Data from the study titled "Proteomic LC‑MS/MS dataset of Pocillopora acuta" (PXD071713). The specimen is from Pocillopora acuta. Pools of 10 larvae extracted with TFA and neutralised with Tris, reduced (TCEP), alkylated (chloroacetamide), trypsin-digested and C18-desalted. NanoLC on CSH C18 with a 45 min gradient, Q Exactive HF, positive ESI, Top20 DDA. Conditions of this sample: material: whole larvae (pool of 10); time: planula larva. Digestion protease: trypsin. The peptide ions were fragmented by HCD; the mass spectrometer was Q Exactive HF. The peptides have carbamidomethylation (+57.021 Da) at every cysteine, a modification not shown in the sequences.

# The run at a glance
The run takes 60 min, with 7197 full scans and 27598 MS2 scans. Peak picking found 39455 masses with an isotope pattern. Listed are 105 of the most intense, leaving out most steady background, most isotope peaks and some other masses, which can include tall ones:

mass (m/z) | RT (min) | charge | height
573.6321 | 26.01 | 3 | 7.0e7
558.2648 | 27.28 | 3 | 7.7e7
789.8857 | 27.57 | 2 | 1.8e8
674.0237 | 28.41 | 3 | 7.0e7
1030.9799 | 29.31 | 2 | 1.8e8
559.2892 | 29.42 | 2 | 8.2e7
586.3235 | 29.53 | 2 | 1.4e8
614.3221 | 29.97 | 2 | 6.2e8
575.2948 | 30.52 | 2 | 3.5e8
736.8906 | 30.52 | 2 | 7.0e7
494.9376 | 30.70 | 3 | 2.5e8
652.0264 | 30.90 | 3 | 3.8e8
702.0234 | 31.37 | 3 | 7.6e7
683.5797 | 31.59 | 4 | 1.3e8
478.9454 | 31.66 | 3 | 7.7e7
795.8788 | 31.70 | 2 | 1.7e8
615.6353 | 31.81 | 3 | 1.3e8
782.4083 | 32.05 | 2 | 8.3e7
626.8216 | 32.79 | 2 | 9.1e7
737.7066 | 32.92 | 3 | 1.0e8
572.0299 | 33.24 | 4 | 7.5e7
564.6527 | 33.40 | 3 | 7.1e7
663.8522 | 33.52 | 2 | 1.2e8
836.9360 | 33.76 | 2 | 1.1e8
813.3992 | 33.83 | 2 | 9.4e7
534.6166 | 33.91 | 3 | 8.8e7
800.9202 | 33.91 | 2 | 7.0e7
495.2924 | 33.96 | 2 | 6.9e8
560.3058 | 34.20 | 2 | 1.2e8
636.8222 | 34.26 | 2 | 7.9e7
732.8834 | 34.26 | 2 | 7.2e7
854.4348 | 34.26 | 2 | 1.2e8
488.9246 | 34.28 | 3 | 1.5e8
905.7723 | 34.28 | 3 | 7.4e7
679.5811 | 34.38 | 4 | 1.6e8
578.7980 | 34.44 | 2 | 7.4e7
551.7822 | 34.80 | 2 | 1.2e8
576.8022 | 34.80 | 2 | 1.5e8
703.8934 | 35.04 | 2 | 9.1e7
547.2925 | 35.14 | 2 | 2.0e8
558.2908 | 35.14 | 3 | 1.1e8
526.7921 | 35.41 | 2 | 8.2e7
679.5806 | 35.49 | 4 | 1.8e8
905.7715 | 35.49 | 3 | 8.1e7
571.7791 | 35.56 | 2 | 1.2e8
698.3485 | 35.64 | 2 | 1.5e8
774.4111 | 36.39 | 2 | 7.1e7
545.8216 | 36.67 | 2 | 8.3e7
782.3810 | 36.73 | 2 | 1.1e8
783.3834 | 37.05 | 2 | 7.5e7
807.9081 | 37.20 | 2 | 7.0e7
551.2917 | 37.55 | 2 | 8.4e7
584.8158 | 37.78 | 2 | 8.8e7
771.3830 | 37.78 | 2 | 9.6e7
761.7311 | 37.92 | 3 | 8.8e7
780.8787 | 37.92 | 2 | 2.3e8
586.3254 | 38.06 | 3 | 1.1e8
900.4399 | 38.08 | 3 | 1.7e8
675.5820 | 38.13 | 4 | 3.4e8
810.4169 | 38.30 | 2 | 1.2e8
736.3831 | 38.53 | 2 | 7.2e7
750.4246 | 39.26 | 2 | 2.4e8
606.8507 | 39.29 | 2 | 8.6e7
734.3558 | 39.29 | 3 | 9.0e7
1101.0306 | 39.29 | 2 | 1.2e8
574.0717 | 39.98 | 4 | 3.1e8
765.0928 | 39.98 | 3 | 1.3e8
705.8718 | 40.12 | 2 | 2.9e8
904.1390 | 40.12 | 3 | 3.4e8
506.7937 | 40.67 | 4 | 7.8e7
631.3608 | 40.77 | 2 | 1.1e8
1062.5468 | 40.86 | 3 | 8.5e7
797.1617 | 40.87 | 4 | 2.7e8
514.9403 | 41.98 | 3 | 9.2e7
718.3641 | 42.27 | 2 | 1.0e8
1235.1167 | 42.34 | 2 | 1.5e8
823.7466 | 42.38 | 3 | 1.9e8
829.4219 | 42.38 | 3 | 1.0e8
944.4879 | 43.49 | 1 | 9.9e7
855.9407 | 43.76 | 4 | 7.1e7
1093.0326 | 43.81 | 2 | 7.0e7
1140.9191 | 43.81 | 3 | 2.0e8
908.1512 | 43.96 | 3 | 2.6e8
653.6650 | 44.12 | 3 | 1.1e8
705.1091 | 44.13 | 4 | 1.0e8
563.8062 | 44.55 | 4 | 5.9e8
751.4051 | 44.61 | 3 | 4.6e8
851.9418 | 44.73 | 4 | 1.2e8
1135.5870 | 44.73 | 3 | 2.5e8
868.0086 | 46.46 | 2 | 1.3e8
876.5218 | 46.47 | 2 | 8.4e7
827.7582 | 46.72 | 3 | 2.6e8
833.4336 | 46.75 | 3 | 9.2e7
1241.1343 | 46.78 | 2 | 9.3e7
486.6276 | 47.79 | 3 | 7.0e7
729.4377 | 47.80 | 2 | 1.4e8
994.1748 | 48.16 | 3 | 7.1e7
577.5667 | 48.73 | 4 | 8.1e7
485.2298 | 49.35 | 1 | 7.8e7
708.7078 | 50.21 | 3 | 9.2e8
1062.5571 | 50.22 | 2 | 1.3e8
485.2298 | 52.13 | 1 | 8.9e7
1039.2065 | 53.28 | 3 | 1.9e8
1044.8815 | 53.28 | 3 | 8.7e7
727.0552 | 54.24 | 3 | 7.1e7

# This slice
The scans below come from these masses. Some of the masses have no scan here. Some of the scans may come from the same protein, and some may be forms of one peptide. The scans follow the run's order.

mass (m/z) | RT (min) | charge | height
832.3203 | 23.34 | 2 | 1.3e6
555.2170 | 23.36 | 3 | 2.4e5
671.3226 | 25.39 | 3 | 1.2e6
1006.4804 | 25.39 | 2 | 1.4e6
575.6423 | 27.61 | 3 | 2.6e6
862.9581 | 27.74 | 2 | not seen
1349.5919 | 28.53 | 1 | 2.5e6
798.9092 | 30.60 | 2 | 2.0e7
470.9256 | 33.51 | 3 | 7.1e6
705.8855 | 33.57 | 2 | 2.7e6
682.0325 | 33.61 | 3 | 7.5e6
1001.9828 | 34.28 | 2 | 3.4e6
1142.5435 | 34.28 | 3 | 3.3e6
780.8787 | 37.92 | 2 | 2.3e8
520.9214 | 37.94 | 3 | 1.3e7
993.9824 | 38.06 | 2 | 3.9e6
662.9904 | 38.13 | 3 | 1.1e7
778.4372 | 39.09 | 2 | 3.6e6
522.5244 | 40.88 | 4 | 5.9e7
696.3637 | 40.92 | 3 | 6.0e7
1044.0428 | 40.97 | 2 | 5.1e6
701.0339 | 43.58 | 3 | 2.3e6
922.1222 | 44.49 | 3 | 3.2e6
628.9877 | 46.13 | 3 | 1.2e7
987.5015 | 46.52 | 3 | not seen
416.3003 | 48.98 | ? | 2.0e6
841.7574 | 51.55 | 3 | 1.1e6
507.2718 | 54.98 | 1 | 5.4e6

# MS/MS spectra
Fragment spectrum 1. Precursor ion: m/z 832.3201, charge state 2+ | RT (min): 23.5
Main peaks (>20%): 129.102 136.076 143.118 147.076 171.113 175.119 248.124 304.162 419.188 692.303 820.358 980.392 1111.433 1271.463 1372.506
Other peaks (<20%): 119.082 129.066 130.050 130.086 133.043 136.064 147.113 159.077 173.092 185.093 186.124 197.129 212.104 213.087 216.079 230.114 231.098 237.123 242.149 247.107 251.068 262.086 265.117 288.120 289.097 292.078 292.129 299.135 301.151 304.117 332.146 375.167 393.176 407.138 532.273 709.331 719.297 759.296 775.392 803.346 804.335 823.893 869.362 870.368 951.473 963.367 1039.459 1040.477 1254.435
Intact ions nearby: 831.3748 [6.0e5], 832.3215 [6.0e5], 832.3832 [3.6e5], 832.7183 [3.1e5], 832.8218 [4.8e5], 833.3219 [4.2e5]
Fragment ions:
175.119 → y1
304.162 → y2
419.188 → y3
532.273 → y4
692.303 → y5
820.358 → y6
980.392 → y7
1111.433 → y8
1271.463 → y9
1372.506 → y10
129.066 → b2
292.129 → b3
393.176 → b4
963.367 → y7-17
1254.435 → y9-17
375.167 → b4-18
237.123 → internal YT-28
247.107 → internal YT-18
262.086 → internal TC
265.117 → internal YT
289.097 → internal CQ
292.078 → internal CM
133.043 → immonium C(cam)
136.076 → immonium Y
Ranked matches:
  GAYTCMCQCIDER - very high
Source protein: Uncharacterized protein (pdam_00002945, A0A3M6U960, Pocillopora damicornis)

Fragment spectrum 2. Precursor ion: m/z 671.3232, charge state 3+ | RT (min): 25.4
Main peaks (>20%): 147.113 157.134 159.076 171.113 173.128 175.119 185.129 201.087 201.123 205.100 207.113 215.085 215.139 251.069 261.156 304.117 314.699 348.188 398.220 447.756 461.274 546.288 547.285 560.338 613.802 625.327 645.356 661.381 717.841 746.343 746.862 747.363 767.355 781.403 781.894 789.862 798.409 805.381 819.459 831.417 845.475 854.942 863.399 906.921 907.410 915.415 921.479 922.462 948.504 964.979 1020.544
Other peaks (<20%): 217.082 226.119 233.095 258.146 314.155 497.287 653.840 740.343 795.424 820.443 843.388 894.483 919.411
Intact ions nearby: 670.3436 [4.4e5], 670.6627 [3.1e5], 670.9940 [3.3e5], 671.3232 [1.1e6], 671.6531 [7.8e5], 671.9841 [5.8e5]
Fragment ions:
147.113 → y1
261.156 → y2
348.188 → y3
461.274 → y4
560.338 → y5
661.381 → y6
819.459 → y8
948.504 → y9
233.095 → b2
215.085 → b2-18
314.155 → b3-18
205.100 → a2
Ranked matches:
  MTVTGTSAEDAEGTTVLSNK - high
Source protein: Dolichyl-diphosphooligosaccharide--protein glycosyltransferase subunit 2 (pdam_00014137, A0A3M6UMH3, Pocillopora damicornis)

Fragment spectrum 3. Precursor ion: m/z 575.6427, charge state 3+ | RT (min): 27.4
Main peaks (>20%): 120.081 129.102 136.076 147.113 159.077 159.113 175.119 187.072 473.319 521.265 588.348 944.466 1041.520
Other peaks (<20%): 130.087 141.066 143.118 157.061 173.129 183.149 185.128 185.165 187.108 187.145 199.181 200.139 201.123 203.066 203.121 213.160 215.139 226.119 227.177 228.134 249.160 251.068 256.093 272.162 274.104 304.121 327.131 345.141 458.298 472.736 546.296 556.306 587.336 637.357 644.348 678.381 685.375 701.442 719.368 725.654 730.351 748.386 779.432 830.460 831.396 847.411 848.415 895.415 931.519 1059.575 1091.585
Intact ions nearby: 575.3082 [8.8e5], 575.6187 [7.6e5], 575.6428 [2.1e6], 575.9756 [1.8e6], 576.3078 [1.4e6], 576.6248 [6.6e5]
Fragment ions:
147.113 → y1
847.411 → y7
944.466 → y8
472.736 → y8^2
1041.520 → y9
521.265 → y9^2
187.072 → b2
274.104 → b3
345.141 → b4
129.102 → y1-18
130.087 → y1-17
256.093 → b3-18
327.131 → b4-18
159.077 → a2
272.162 → internal SAI
Ranked matches:
  DASAILLPPGEEEQKK - high
Source protein: Uncharacterized protein (pdam_00002945, A0A3M6U960, Pocillopora damicornis)
Probable second peptide in the scan: SDTM[Oxidation]TLQTEIDGLKR, 3+, precursor 575.29. Ions: y1 175.119, b2 203.066, y4 473.319, y5 588.348, y8 931.519, y9 1059.575

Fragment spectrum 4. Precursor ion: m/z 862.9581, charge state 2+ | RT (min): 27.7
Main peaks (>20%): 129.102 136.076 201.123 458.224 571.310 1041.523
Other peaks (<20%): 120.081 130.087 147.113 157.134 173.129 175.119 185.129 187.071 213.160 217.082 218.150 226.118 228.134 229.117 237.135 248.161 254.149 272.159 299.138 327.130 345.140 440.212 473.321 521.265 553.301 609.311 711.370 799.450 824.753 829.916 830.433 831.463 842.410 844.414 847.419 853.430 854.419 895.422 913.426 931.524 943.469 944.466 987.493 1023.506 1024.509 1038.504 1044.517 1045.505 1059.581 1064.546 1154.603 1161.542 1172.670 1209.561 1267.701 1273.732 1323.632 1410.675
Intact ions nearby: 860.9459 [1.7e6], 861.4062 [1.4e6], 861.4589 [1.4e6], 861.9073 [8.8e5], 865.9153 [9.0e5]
The same neutral mass as scan 3, at another charge and at about the same time. Shared peaks include that scan's b2, b4, y1, y7, y8, y9 and y9^2.
Fragment ions:
147.113 → y1
847.419 → y7
944.466 → y8
1041.523 → y9
521.265 → y9^2
1154.603 → y10
1267.701 → y11
187.071 → b2
345.140 → b4
458.224 → b5
571.310 → b6
129.102 → y1-18
130.087 → y1-17
1023.506 → y9-18
327.130 → b4-18
440.212 → b5-18
553.301 → b6-18
157.134 → internal AI-28
185.129 → internal AI
254.149 → internal SAI-18
272.159 → internal SAI
1024.509 → y9-18 isotope
Ranked matches:
  DASAILLPPGEEEQKK - very high
Source protein: Uncharacterized protein (pdam_00002945, A0A3M6U960, Pocillopora damicornis)

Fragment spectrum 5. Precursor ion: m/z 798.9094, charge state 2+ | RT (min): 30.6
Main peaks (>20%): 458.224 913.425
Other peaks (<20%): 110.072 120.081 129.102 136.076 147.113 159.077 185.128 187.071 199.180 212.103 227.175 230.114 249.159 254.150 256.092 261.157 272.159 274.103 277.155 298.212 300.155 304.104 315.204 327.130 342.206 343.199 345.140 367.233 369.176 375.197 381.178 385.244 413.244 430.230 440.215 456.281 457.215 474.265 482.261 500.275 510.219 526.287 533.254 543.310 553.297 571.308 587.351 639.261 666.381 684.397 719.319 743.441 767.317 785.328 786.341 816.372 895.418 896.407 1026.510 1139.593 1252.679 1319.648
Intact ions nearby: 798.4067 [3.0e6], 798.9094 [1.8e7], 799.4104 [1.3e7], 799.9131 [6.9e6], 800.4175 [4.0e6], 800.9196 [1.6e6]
Compared with scan 4, the neutral mass is about 128.10 Da lighter. Recurring here: that scan's b2, b4, b5, b6 and y1. Moved by the same mass, divided by the ion's charge: scan 4's y7 to 719.319 (y6 here), y8 to 816.372 (y7 here), y9 to 913.425 (y8 here), y9^2 to 457.215 (y8^2 here), y10 to 1026.510 (y9 here).
Fragment ions:
147.113 → y1
533.254 → y4
719.319 → y6
816.372 → y7
913.425 → y8
457.215 → y8^2
1026.510 → y9
1139.593 → y10
1252.679 → y11
187.071 → b2
274.103 → b3
345.140 → b4
458.224 → b5
571.308 → b6
684.397 → b7
129.102 → y1-18
895.418 → y8-18
896.407 → y8-17
256.092 → b3-18
327.130 → b4-18
440.215 → b5-18
553.297 → b6-18
666.381 → b7-18
159.077 → a2
430.230 → a5
543.310 → a6
185.128 → internal AI
199.180 → internal IL-28
212.103 → internal ASA-18
227.175 → internal IL
230.114 → internal ASA
254.150 → internal SAI-18
272.159 → internal SAI
298.212 → internal AIL
343.199 → internal ASAI
381.178 → internal PPGE
385.244 → internal SAIL
510.219 → internal PPGEE
639.261 → internal PPGEEE
Ranked matches:
  DASAILLPPGEEEQK - very high
Source protein: Uncharacterized protein (pdam_00002945, A0A3M6U960, Pocillopora damicornis)

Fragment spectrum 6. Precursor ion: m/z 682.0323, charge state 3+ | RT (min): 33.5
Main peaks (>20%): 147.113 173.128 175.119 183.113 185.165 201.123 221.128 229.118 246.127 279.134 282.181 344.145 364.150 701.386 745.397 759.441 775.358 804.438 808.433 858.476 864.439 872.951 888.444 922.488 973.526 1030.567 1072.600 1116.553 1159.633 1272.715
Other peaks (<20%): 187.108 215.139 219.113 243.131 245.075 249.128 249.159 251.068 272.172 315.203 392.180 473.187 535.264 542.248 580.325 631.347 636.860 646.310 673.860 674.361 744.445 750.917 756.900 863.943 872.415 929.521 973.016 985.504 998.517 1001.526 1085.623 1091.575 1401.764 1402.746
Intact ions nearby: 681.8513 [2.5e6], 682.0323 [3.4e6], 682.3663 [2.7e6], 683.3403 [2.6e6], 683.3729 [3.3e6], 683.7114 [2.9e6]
Fragment ions:
147.113 → y1
631.347 → y5
759.441 → y6
973.526 → y8
1072.600 → y9
1159.633 → y10
580.325 → y10^2
1272.715 → y11
636.860 → y11^2
1401.764 → y12
701.386 → y12^2
750.917 → y13^2
808.433 → y14^2
872.951 → y15^2
922.488 → y16^2
973.016 → y17^2
201.123 → b2
863.943 → y15-18^2
864.439 → y15-17^2
183.113 → b2-18
282.181 → b3-18
173.128 → a2
187.108 → internal SV
229.118 → internal VE
245.075 → internal ED
344.145 → internal VED
473.187 → internal EDVE
Ranked matches:
  VTVEDVELSVVDKEQNIK - very high
Source protein: Dolichyl-diphosphooligosaccharide--protein glycosyltransferase subunit 2 (pdam_00014137, A0A3M6UMH3, Pocillopora damicornis)

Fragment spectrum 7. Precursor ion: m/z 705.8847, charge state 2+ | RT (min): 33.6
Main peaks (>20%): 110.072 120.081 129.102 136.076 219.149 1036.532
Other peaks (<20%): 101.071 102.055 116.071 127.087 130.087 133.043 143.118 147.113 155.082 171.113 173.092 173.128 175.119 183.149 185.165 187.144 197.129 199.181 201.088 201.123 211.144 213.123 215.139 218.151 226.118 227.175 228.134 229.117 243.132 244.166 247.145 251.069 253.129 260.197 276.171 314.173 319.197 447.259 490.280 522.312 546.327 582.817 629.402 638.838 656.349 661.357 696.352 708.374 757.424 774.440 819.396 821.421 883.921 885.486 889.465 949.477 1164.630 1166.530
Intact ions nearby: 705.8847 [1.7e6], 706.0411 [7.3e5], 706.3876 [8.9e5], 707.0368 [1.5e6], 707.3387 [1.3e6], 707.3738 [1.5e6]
Fragment ions:
147.113 → y1
218.151 → y2
319.197 → y3
447.259 → y5
546.327 → y6
661.357 → y7
774.440 → y8
889.465 → y9
1036.532 → y10
1164.630 → y11
582.817 → y11^2
656.349 → y12^2
247.145 → b2
522.312 → b4
129.102 → y1-18
130.087 → y1-17
201.123 → y2-17
757.424 → y8-17
219.149 → a2
228.134 → internal VGA
120.081 → immonium F
Ranked matches:
  VFKFDLDVGATAK - very high
Source protein: Dolichyl-diphosphooligosaccharide--protein glycosyltransferase subunit 2 (pdam_00014137, A0A3M6UMH3, Pocillopora damicornis)

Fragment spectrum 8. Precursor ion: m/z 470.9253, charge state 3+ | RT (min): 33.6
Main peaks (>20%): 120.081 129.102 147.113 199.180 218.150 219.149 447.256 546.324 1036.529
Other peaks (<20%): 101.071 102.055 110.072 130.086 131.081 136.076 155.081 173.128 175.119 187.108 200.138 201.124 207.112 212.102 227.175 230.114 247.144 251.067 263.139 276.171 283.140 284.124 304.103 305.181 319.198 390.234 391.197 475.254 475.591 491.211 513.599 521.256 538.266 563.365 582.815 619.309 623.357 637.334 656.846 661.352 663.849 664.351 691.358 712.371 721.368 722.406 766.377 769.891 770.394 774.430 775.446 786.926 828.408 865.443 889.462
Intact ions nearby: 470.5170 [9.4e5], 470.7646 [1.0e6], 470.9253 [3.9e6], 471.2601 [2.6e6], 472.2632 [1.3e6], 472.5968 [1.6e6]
Same neutral mass as scan 7, at another charge and at about the same time. Shared peaks include that scan's y3, y5, y6, y7, y8, y9, y10 and y11^2.
Fragment ions:
147.113 → y1
218.150 → y2
319.198 → y3
390.234 → y4
447.256 → y5
546.324 → y6
661.352 → y7
774.430 → y8
889.462 → y9
1036.529 → y10
582.815 → y11^2
247.144 → b2
637.334 → b5
865.443 → b7
129.102 → y1-18
130.086 → y1-17
200.138 → y2-18
201.124 → y2-17
187.108 → y4-17^2
219.149 → a2
212.102 → internal GAT-18
230.114 → internal GAT
276.171 → internal FK
391.197 → internal KFD
491.211 → internal FDLD
538.266 → internal FKFD
120.081 → immonium F
Ranked matches:
  VFKFDLDVGATAK - very high
Source protein: Dolichyl-diphosphooligosaccharide--protein glycosyltransferase subunit 2 (pdam_00014137, A0A3M6UMH3, Pocillopora damicornis)

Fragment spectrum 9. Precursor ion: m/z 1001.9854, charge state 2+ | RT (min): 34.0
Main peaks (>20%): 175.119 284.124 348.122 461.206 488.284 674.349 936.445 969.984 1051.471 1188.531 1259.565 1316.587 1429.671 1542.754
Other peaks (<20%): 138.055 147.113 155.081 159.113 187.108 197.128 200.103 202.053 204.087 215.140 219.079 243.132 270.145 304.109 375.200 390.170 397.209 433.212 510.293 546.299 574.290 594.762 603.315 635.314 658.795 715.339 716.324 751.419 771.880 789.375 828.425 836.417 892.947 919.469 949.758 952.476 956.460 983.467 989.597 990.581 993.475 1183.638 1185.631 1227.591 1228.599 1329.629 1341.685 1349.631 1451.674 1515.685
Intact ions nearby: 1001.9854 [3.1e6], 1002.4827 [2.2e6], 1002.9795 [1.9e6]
Fragment ions:
175.119 → y1
375.200 → y3
488.284 → y4
603.315 → y5
674.349 → y6
789.375 → y7
936.445 → y8
1051.471 → y9
1188.531 → y10
594.762 → y10^2
1259.565 → y11
1316.587 → y12
658.795 → y12^2
1429.671 → y13
715.339 → y13^2
1542.754 → y14
771.880 → y14^2
828.425 → y15^2
892.947 → y16^2
219.079 → b2
348.122 → b3
461.206 → b4
574.290 → b5
1329.629 → b12
1515.685 → b14
155.081 → b2-64
284.124 → b3-64
397.209 → b4-64
510.293 → b5-64
1451.674 → b14-64
433.212 → a4
546.299 → a5
969.984 → prec-64^2
993.475 → prec-17^2
390.170 → internal M[Oxidation]EI
Ranked matches:
  AM[Oxidation]EIILGAHDFDADLAER - very high
Source protein: Enoyl-CoA hydratase (pdam_00019695, A0A3M6UXN0, Pocillopora damicornis)

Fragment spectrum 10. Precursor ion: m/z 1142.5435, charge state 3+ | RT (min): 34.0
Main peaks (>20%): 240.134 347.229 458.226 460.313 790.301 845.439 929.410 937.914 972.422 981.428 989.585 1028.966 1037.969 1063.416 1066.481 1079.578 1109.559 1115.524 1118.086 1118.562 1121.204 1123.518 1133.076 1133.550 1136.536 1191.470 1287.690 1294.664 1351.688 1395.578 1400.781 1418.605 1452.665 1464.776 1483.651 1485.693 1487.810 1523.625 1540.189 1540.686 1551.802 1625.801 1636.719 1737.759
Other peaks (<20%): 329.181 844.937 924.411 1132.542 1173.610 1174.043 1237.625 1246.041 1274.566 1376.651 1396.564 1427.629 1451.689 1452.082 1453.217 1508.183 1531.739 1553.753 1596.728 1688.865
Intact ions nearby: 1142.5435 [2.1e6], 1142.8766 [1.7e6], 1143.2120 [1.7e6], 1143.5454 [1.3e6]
Fragment ions:
347.229 → y3
460.313 → y4
1079.578 → y11
1294.664 → y14
1351.688 → y15
1464.776 → y16
1551.802 → y17
1688.865 → y18
844.937 → y18^2
1118.086 → y23^2
329.181 → b3
458.226 → b4
790.301 → b7
1063.416 → b9
1191.470 → b10
1395.578 → b12
1523.625 → b13
1636.719 → b14
1737.759 → b15
937.914 → b16^2
981.428 → b17^2
1037.969 → b18^2
1066.481 → b19^2
1123.518 → b21^2
1174.043 → b22^2
1246.041 → b24^2
1274.566 → b25^2
1483.651 → b29^2
1540.189 → b30^2
1596.728 → b31^2
1287.690 → y15-64
1400.781 → y16-64
1487.810 → y17-64
1109.559 → y23-17^2
1173.610 → y24-17^2
1540.686 → y30-17^2
240.134 → b2-18
929.410 → b16-17^2
972.422 → b17-18^2
1028.966 → b18-18^2
1418.605 → b28-17^2
1121.204 → prec-64^3
1136.536 → prec-18^3
845.439 → y18^2 isotope
Ranked matches:
  KEAEGCDCLQGFQLTHSLGGGTGSGM[Oxidation]GTLLISK - very high
Source protein: Tubulin beta chain (PMEA_00001030, A0AAU9VKQ1, Pocillopora meandrina)

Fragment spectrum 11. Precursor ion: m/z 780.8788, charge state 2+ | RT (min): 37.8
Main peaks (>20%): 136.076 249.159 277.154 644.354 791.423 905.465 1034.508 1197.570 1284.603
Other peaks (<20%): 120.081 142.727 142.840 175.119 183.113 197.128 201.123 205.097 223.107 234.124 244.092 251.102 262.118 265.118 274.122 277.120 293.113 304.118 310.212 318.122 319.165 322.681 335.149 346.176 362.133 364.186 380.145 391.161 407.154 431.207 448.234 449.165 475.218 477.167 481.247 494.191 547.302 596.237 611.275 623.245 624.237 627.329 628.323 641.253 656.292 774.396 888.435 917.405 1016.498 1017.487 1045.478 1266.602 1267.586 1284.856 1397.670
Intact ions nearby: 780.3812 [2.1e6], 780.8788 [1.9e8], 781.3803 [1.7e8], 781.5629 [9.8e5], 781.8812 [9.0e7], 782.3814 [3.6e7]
Fragment ions:
175.119 → y1
335.149 → y2
448.234 → y3
547.302 → y4
644.354 → y5
791.423 → y6
905.465 → y7
1034.508 → y8
1197.570 → y9
1284.603 → y10
277.154 → b2
364.186 → b3
656.292 → b5
917.405 → b7
318.122 → y2-17
431.207 → y3-17
627.329 → y5-17
774.396 → y6-17
888.435 → y7-17
1016.498 → y8-18
1017.487 → y8-17
1266.602 → y10-18
1267.586 → y10-17
346.176 → b3-18
249.159 → a2
183.113 → internal LS-18
197.128 → internal PV
201.123 → internal LS
223.107 → internal SY-28
234.124 → internal NF-28
244.092 → internal EN
251.102 → internal SY
262.118 → internal NF
265.118 → internal YE-28
274.122 → internal LC
293.113 → internal YE
310.212 → internal PVL
362.133 → internal SYE-18
380.145 → internal SYE
391.161 → internal ENF
407.154 → internal YEN
494.191 → internal SYEN
120.081 → immonium F
136.076 → immonium Y
Ranked matches:
  YLSYENFPVLCR - very high
Source protein: Uncharacterized protein (pdam_00002945, A0A3M6U960, Pocillopora damicornis)

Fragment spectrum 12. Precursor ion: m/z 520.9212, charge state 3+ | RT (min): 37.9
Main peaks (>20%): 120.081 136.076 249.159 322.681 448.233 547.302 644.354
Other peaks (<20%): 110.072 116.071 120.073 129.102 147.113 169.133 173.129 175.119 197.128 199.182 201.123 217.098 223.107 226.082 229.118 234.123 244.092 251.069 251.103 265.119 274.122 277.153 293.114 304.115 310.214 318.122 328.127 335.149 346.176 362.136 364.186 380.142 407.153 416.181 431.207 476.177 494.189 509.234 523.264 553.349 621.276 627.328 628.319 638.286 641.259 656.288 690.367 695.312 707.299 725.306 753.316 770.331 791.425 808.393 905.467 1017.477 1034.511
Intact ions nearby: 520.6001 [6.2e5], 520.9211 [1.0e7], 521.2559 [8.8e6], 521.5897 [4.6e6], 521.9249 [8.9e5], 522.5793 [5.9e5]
Same neutral mass as scan 11, at another charge and at about the same time. Recurring here: scan 11's y1, y2, y3, y4, y5, y6, y7 and y8.
Fragment ions:
175.119 → y1
335.149 → y2
448.233 → y3
547.302 → y4
644.354 → y5
322.681 → y5^2
791.425 → y6
905.467 → y7
1034.511 → y8
277.153 → b2
364.186 → b3
656.288 → b5
770.331 → b6
318.122 → y2-17
431.207 → y3-17
627.328 → y5-17
1017.477 → y8-17
346.176 → b3-18
509.234 → b4-18
638.286 → b5-18
753.316 → b6-17
249.159 → a2
169.133 → internal PV-28
173.129 → internal LS-28
197.128 → internal PV
201.123 → internal LS
223.107 → internal SY-28
226.082 → internal EN-18
244.092 → internal EN
251.103 → internal SY
265.119 → internal YE-28
274.122 → internal LC
293.114 → internal YE
310.214 → internal PVL
362.136 → internal SYE-18
380.142 → internal SYE
407.153 → internal YEN
494.189 → internal SYEN
120.081 → immonium F
136.076 → immonium Y
Ranked matches:
  YLSYENFPVLCR - very high
Source protein: Uncharacterized protein (pdam_00002945, A0A3M6U960, Pocillopora damicornis)

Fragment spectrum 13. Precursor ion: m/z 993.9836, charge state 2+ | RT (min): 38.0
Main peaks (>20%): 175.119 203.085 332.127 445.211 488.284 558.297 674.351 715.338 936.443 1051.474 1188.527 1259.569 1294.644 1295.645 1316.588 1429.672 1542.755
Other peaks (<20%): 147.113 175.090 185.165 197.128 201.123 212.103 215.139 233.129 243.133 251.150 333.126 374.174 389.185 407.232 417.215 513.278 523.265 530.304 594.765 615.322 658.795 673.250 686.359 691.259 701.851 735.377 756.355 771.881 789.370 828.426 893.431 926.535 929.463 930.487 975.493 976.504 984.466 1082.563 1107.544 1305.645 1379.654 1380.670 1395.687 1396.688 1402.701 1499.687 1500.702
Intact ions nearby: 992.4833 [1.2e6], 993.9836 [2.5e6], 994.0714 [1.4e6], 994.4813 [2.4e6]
Compared with scan 9, the neutral mass is about 16.00 Da lighter. Shared peaks include that scan's y11, y12, y12^2, y13, y13^2, y14, y14^2 and y15^2. Moved by the same mass: scan 9's b3 to 332.127, b4 to 445.211, b5 to 558.297, b14 to 1499.687.
Fragment ions:
175.119 → y1
488.284 → y4
674.351 → y6
789.370 → y7
936.443 → y8
1051.474 → y9
1188.527 → y10
594.765 → y10^2
1259.569 → y11
1316.588 → y12
658.795 → y12^2
1429.672 → y13
715.338 → y13^2
1542.755 → y14
771.881 → y14^2
828.426 → y15^2
203.085 → b2
332.127 → b3
445.211 → b4
558.297 → b5
1499.687 → b14
175.090 → a2
417.215 → a4
530.304 → a5
215.139 → internal EI-28
243.133 → internal EI
374.174 → internal MEI
1500.702 → b14 isotope
Ranked matches:
  AMEIILGAHDFDADLAER - very high
Source protein: Enoyl-CoA hydratase (pdam_00019695, A0A3M6UXN0, Pocillopora damicornis)

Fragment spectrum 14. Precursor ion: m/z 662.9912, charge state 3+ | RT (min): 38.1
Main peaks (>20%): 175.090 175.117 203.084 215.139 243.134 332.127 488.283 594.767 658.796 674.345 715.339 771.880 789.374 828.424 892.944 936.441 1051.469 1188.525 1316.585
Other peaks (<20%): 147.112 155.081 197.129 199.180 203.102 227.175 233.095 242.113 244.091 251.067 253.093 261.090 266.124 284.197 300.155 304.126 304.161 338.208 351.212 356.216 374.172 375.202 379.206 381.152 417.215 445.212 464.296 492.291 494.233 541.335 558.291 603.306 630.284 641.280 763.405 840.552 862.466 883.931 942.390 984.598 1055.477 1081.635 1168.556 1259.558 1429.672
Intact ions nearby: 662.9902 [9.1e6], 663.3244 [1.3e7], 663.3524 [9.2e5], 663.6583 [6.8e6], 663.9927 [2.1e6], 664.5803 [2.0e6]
The same neutral mass as scan 13, in a different charge state and at about the same time. Shared peaks include scan 13's y10^2, y11, y12, y12^2, y13, y13^2, y14^2 and y15^2.
Fragment ions:
175.117 → y1
304.161 → y2
375.202 → y3
488.283 → y4
603.306 → y5
674.345 → y6
789.374 → y7
936.441 → y8
1051.469 → y9
1188.525 → y10
594.767 → y10^2
1259.558 → y11
630.284 → y11^2
1316.585 → y12
658.796 → y12^2
1429.672 → y13
715.339 → y13^2
771.880 → y14^2
828.424 → y15^2
892.944 → y16^2
203.084 → b2
332.127 → b3
445.212 → b4
558.291 → b5
883.931 → y16-18^2
175.090 → a2
417.215 → a4
199.180 → internal II-28
215.139 → internal EI-28
227.175 → internal II
233.095 → internal ME-28
243.134 → internal EI
253.093 → internal HD
261.090 → internal ME
266.124 → internal GAH
284.197 → internal ILG
300.155 → internal ADL
338.208 → internal EII-18
356.216 → internal EII
374.172 → internal MEI
379.206 → internal LGAH
381.152 → internal GAHD
Ranked matches:
  AMEIILGAHDFDADLAER - very high
Source protein: Enoyl-CoA hydratase (pdam_00019695, A0A3M6UXN0, Pocillopora damicornis)

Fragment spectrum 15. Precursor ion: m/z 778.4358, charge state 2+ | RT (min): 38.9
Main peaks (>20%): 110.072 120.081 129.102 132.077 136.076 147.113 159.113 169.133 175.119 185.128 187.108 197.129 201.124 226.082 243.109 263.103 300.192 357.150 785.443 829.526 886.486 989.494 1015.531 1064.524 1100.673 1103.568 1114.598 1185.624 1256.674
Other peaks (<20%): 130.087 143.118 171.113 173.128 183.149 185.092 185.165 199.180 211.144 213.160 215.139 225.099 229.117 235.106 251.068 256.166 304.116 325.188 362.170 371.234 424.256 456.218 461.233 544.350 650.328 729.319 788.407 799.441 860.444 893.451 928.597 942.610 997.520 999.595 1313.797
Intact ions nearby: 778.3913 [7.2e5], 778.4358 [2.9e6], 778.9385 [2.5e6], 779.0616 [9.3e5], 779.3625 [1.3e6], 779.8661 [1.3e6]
Fragment ions:
147.113 → y1
785.443 → y7
886.486 → y8
1015.531 → y9
1114.598 → y10
1256.674 → y12
187.108 → b2
300.192 → b3
129.102 → y1-18
130.087 → y1-17
997.520 → y9-18
424.256 → b5-18
159.113 → a2
256.166 → internal LAA
Ranked matches:
  SVLAAVETPIEEGLK - very high
Source protein: Enoyl-CoA hydratase (pdam_00019695, A0A3M6UXN0, Pocillopora damicornis)

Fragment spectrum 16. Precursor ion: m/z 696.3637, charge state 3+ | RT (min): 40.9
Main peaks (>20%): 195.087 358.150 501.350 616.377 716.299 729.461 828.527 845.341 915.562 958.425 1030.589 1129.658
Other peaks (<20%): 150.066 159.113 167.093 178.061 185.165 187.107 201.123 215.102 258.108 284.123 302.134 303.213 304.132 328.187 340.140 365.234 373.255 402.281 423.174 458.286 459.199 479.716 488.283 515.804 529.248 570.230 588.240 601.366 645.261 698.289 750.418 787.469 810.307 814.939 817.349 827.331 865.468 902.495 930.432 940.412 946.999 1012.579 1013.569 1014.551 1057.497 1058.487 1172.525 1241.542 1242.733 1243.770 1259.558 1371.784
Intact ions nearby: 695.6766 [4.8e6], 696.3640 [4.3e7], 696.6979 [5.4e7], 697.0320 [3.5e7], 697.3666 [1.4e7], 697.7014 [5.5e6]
Fragment ions:
303.213 → y2
402.281 → y3
501.350 → y4
616.377 → y5
729.461 → y6
365.234 → y6^2
828.527 → y7
915.562 → y8
458.286 → y8^2
1030.589 → y9
1129.658 → y10
1242.733 → y11
1371.784 → y12
750.418 → y14^2
814.939 → y15^2
865.468 → y16^2
946.999 → y17^2
195.087 → b2
358.150 → b3
459.199 → b4
588.240 → b5
645.261 → b6
716.299 → b7
845.341 → b8
423.174 → b8^2
958.425 → b9
479.716 → b9^2
1057.497 → b10
529.248 → b10^2
1172.525 → b11
1259.558 → b12
1012.579 → y9-18
1013.569 → y9-17
340.140 → b3-18
570.230 → b5-18
698.289 → b7-18
827.331 → b8-18
940.412 → b9-18
1241.542 → b12-18
167.093 → a2
817.349 → a8
930.432 → a9
159.113 → internal SV-28
187.107 → internal SV
215.102 → internal VD
258.108 → internal EGA
284.123 → internal VDS-18
302.134 → internal VDS
328.187 → internal LVD
Ranked matches:
  GHYTEGAELVDSVLDVVRK - very high
Source protein: Tubulin beta chain (PMEA_00001030, A0AAU9VKQ1, Pocillopora meandrina)

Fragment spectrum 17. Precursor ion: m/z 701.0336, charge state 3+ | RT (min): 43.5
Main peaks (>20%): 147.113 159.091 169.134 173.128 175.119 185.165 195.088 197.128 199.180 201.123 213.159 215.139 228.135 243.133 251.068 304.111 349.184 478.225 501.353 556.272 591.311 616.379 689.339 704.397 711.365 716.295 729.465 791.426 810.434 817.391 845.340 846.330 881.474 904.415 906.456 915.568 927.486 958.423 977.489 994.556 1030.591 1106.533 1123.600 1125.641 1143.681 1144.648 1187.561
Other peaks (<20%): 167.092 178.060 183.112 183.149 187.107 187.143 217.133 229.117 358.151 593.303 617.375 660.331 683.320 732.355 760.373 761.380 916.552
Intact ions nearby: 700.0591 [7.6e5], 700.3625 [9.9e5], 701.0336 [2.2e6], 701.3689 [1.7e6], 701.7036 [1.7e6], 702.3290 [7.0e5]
Fragment ions: no ion series assigned
Ranked matches: unassigned

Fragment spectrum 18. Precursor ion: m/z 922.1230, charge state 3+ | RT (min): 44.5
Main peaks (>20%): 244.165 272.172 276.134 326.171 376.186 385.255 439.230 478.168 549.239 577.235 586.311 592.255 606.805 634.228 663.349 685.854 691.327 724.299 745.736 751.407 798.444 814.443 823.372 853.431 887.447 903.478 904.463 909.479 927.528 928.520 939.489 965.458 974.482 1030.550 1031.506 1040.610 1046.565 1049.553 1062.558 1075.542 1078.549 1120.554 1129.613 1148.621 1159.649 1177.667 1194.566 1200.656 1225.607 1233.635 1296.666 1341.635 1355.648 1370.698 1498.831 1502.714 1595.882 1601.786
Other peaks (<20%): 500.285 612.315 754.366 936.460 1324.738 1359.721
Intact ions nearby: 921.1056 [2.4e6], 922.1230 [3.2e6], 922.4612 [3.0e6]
Fragment ions:
376.186 → y3
592.255 → y5
691.327 → y6
887.447 → y8
974.482 → y9
1031.506 → y10
1194.566 → y11
1341.635 → y12
754.366 → b7
853.431 → b8
1049.553 → b10
1148.621 → b11
1078.549 → b20-17^2
Ranked matches:
  LGNNAFHVPVVFQFYGSPVVSEDNK - high
Source protein: Dolichyl-diphosphooligosaccharide--protein glycosyltransferase subunit 2 (pdam_00014137, A0A3M6UMH3, Pocillopora damicornis)

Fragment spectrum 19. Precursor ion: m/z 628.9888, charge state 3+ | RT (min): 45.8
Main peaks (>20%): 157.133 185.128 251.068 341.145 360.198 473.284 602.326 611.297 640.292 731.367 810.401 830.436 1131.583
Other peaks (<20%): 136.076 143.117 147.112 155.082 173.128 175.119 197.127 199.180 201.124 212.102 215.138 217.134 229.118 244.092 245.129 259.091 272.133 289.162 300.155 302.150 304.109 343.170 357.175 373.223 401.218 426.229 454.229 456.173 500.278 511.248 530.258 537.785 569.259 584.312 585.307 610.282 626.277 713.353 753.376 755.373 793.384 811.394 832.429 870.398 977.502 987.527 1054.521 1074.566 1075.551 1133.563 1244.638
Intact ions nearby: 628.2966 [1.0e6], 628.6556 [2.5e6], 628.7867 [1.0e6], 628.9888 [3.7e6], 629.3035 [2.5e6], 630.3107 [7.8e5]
Fragment ions:
175.119 → y1
289.162 → y2
360.198 → y3
473.284 → y4
602.326 → y5
731.367 → y6
830.436 → y7
977.502 → y8
1074.566 → y9
537.785 → y9^2
1131.583 → y10
185.128 → b2
300.155 → b3
511.248 → b5
640.292 → b6
753.376 → b7
810.401 → b8
1054.521 → b10
272.133 → y2-17
343.170 → y3-17
584.312 → y5-18
713.353 → y6-18
157.133 → a2
155.082 → internal GP
201.124 → internal LD-28
212.102 → internal PN
217.134 → internal PF-28
229.118 → internal LD
244.092 → internal NE
245.129 → internal PF
259.091 → internal EE
302.150 → internal GPF
341.145 → internal PNE
357.175 → internal NEI
401.218 → internal GPFV
454.229 → internal PNEI
456.173 → internal DPNE
Ranked matches:
  ALDPNEIGPFVEELANR picked at isotope +1 - high
Source protein: Enoyl-CoA hydratase (pdam_00019695, A0A3M6UXN0, Pocillopora damicornis)

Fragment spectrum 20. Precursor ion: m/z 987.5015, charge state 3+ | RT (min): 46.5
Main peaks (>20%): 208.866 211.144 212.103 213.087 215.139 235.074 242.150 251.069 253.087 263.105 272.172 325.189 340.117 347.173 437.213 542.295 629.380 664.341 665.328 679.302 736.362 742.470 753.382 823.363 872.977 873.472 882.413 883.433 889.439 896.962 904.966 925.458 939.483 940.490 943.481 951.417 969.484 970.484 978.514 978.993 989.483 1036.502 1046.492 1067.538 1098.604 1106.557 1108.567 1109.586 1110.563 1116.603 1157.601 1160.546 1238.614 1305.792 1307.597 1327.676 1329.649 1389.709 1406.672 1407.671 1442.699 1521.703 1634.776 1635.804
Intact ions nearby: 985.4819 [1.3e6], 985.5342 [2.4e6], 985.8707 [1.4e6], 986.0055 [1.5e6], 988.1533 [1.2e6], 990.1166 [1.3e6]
Fragment ions:
989.483 → y8
904.966 → y16^2
978.514 → y17^2
1108.567 → b20^2
969.484 → y17-18^2
1329.649 → y23-17^2
1327.676 → b24-18^2
Ranked matches:
  EGVAWVTFDFPPVNVQGKPM[Oxidation]LDDLNR - low
Source protein: Enoyl-CoA hydratase (pdam_00019695, A0A3M6UXN0, Pocillopora damicornis), if the peptide is right

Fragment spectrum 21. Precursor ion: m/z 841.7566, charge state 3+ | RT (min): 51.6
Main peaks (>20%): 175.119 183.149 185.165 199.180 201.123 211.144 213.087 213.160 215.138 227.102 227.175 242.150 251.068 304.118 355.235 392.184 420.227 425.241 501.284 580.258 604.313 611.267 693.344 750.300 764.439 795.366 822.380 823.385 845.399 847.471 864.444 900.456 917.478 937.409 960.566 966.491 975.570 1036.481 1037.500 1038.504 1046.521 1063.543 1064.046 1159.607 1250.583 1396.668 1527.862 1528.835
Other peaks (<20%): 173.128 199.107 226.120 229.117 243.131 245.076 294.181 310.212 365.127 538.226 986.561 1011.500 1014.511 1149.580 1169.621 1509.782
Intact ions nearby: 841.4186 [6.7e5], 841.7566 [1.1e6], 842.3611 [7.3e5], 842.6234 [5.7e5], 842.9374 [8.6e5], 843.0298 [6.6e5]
Fragment ions:
294.181 → y2
604.313 → y4
917.478 → y7
1046.521 → y8
1159.607 → y9
1011.500 → y18^2
501.284 → b5
1038.504 → b11
1250.583 → b13
900.456 → y7-17
Ranked matches:
  FKGPAPPGDGNPDIIEEAIYFFK picked at isotope +1 - high
Source protein: Actin-related protein 2/3 complex subunit 3 (pdam_00018873, A0A3M6TSA8, Pocillopora damicornis)

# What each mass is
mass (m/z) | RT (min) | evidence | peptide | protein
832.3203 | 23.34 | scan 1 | GAYTCMCQCIDER | Uncharacterized protein (A0A3M6U960)
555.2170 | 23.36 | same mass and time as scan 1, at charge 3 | GAYTCMCQCIDER | Uncharacterized protein (A0A3M6U960)
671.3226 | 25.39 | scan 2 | MTVTGTSAEDAEGTTVLSNK | Dolichyl-diphosphooligosaccharide--protein glycosyltransferase subunit 2 (A0A3M6UMH3)
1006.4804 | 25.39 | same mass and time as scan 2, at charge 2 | MTVTGTSAEDAEGTTVLSNK | Dolichyl-diphosphooligosaccharide--protein glycosyltransferase subunit 2 (A0A3M6UMH3)
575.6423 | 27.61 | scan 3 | DASAILLPPGEEEQKK | Uncharacterized protein (A0A3M6U960)
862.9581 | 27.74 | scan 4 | DASAILLPPGEEEQKK | Uncharacterized protein (A0A3M6U960)
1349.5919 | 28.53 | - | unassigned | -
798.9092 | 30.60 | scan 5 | DASAILLPPGEEEQK | Uncharacterized protein (A0A3M6U960)
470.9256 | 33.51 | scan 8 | VFKFDLDVGATAK | Dolichyl-diphosphooligosaccharide--protein glycosyltransferase subunit 2 (A0A3M6UMH3)
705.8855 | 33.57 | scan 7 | VFKFDLDVGATAK | Dolichyl-diphosphooligosaccharide--protein glycosyltransferase subunit 2 (A0A3M6UMH3)
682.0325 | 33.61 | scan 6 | VTVEDVELSVVDKEQNIK | Dolichyl-diphosphooligosaccharide--protein glycosyltransferase subunit 2 (A0A3M6UMH3)
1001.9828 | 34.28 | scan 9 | AM[Oxidation]EIILGAHDFDADLAER | Enoyl-CoA hydratase (A0A3M6UXN0)
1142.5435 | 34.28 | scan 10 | KEAEGCDCLQGFQLTHSLGGGTGSGM[Oxidation]GTLLISK | Tubulin beta chain (A0AAU9VKQ1)
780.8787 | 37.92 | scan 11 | YLSYENFPVLCR | Uncharacterized protein (A0A3M6U960)
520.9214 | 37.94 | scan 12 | YLSYENFPVLCR | Uncharacterized protein (A0A3M6U960)
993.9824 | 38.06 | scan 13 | AMEIILGAHDFDADLAER | Enoyl-CoA hydratase (A0A3M6UXN0)
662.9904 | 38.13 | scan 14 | AMEIILGAHDFDADLAER | Enoyl-CoA hydratase (A0A3M6UXN0)
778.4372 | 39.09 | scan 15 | SVLAAVETPIEEGLK | Enoyl-CoA hydratase (A0A3M6UXN0)
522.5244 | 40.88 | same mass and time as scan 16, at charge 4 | GHYTEGAELVDSVLDVVRK | Tubulin beta chain (A0AAU9VKQ1)
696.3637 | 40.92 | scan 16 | GHYTEGAELVDSVLDVVRK | Tubulin beta chain (A0AAU9VKQ1)
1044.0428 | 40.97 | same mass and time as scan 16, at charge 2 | GHYTEGAELVDSVLDVVRK | Tubulin beta chain (A0AAU9VKQ1)
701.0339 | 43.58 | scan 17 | unassigned | -
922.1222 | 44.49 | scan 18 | LGNNAFHVPVVFQFYGSPVVSEDNK | Dolichyl-diphosphooligosaccharide--protein glycosyltransferase subunit 2 (A0A3M6UMH3)
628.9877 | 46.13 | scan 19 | ALDPNEIGPFVEELANR picked at isotope +1 | Enoyl-CoA hydratase (A0A3M6UXN0)
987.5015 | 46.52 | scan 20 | EGVAWVTFDFPPVNVQGKPM[Oxidation]LDDLNR (uncertain) | Enoyl-CoA hydratase (A0A3M6UXN0), if the peptide is right
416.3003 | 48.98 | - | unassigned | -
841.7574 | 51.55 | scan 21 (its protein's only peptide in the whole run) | FKGPAPPGDGNPDIIEEAIYFFK picked at isotope +1 | Actin-related protein 2/3 complex subunit 3 (A0A3M6TSA8) (rests on one peptide)
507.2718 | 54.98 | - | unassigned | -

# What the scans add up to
- Scans 1, 3, 4, 5, 11 and 12: 4 peptides of Uncharacterized protein (pdam_00002945, A0A3M6U960, Pocillopora damicornis). These scans cover residues 84-111 and 144-156 of its 187 residues.
- Scans 2, 6, 7, 8 and 18: 4 peptides of Dolichyl-diphosphooligosaccharide--protein glycosyltransferase subunit 2 (pdam_00014137, A0A3M6UMH3, Pocillopora damicornis). These scans cover residues 224-248, 265-284, 356-373 and 441-453 of its 621 residues.
- Scans 9, 13, 14, 15 and 19: 3 peptides of Enoyl-CoA hydratase (pdam_00019695, A0A3M6UXN0, Pocillopora damicornis). These scans cover residues 163-180, 187-203 and 218-232 of its 280 residues. Scan 20 may belong here too.
- Scans 10 and 16: 2 peptides of Tubulin beta chain (PMEA_00001030, A0AAU9VKQ1, Pocillopora meandrina). These scans cover residues 104-154 of its 446 residues.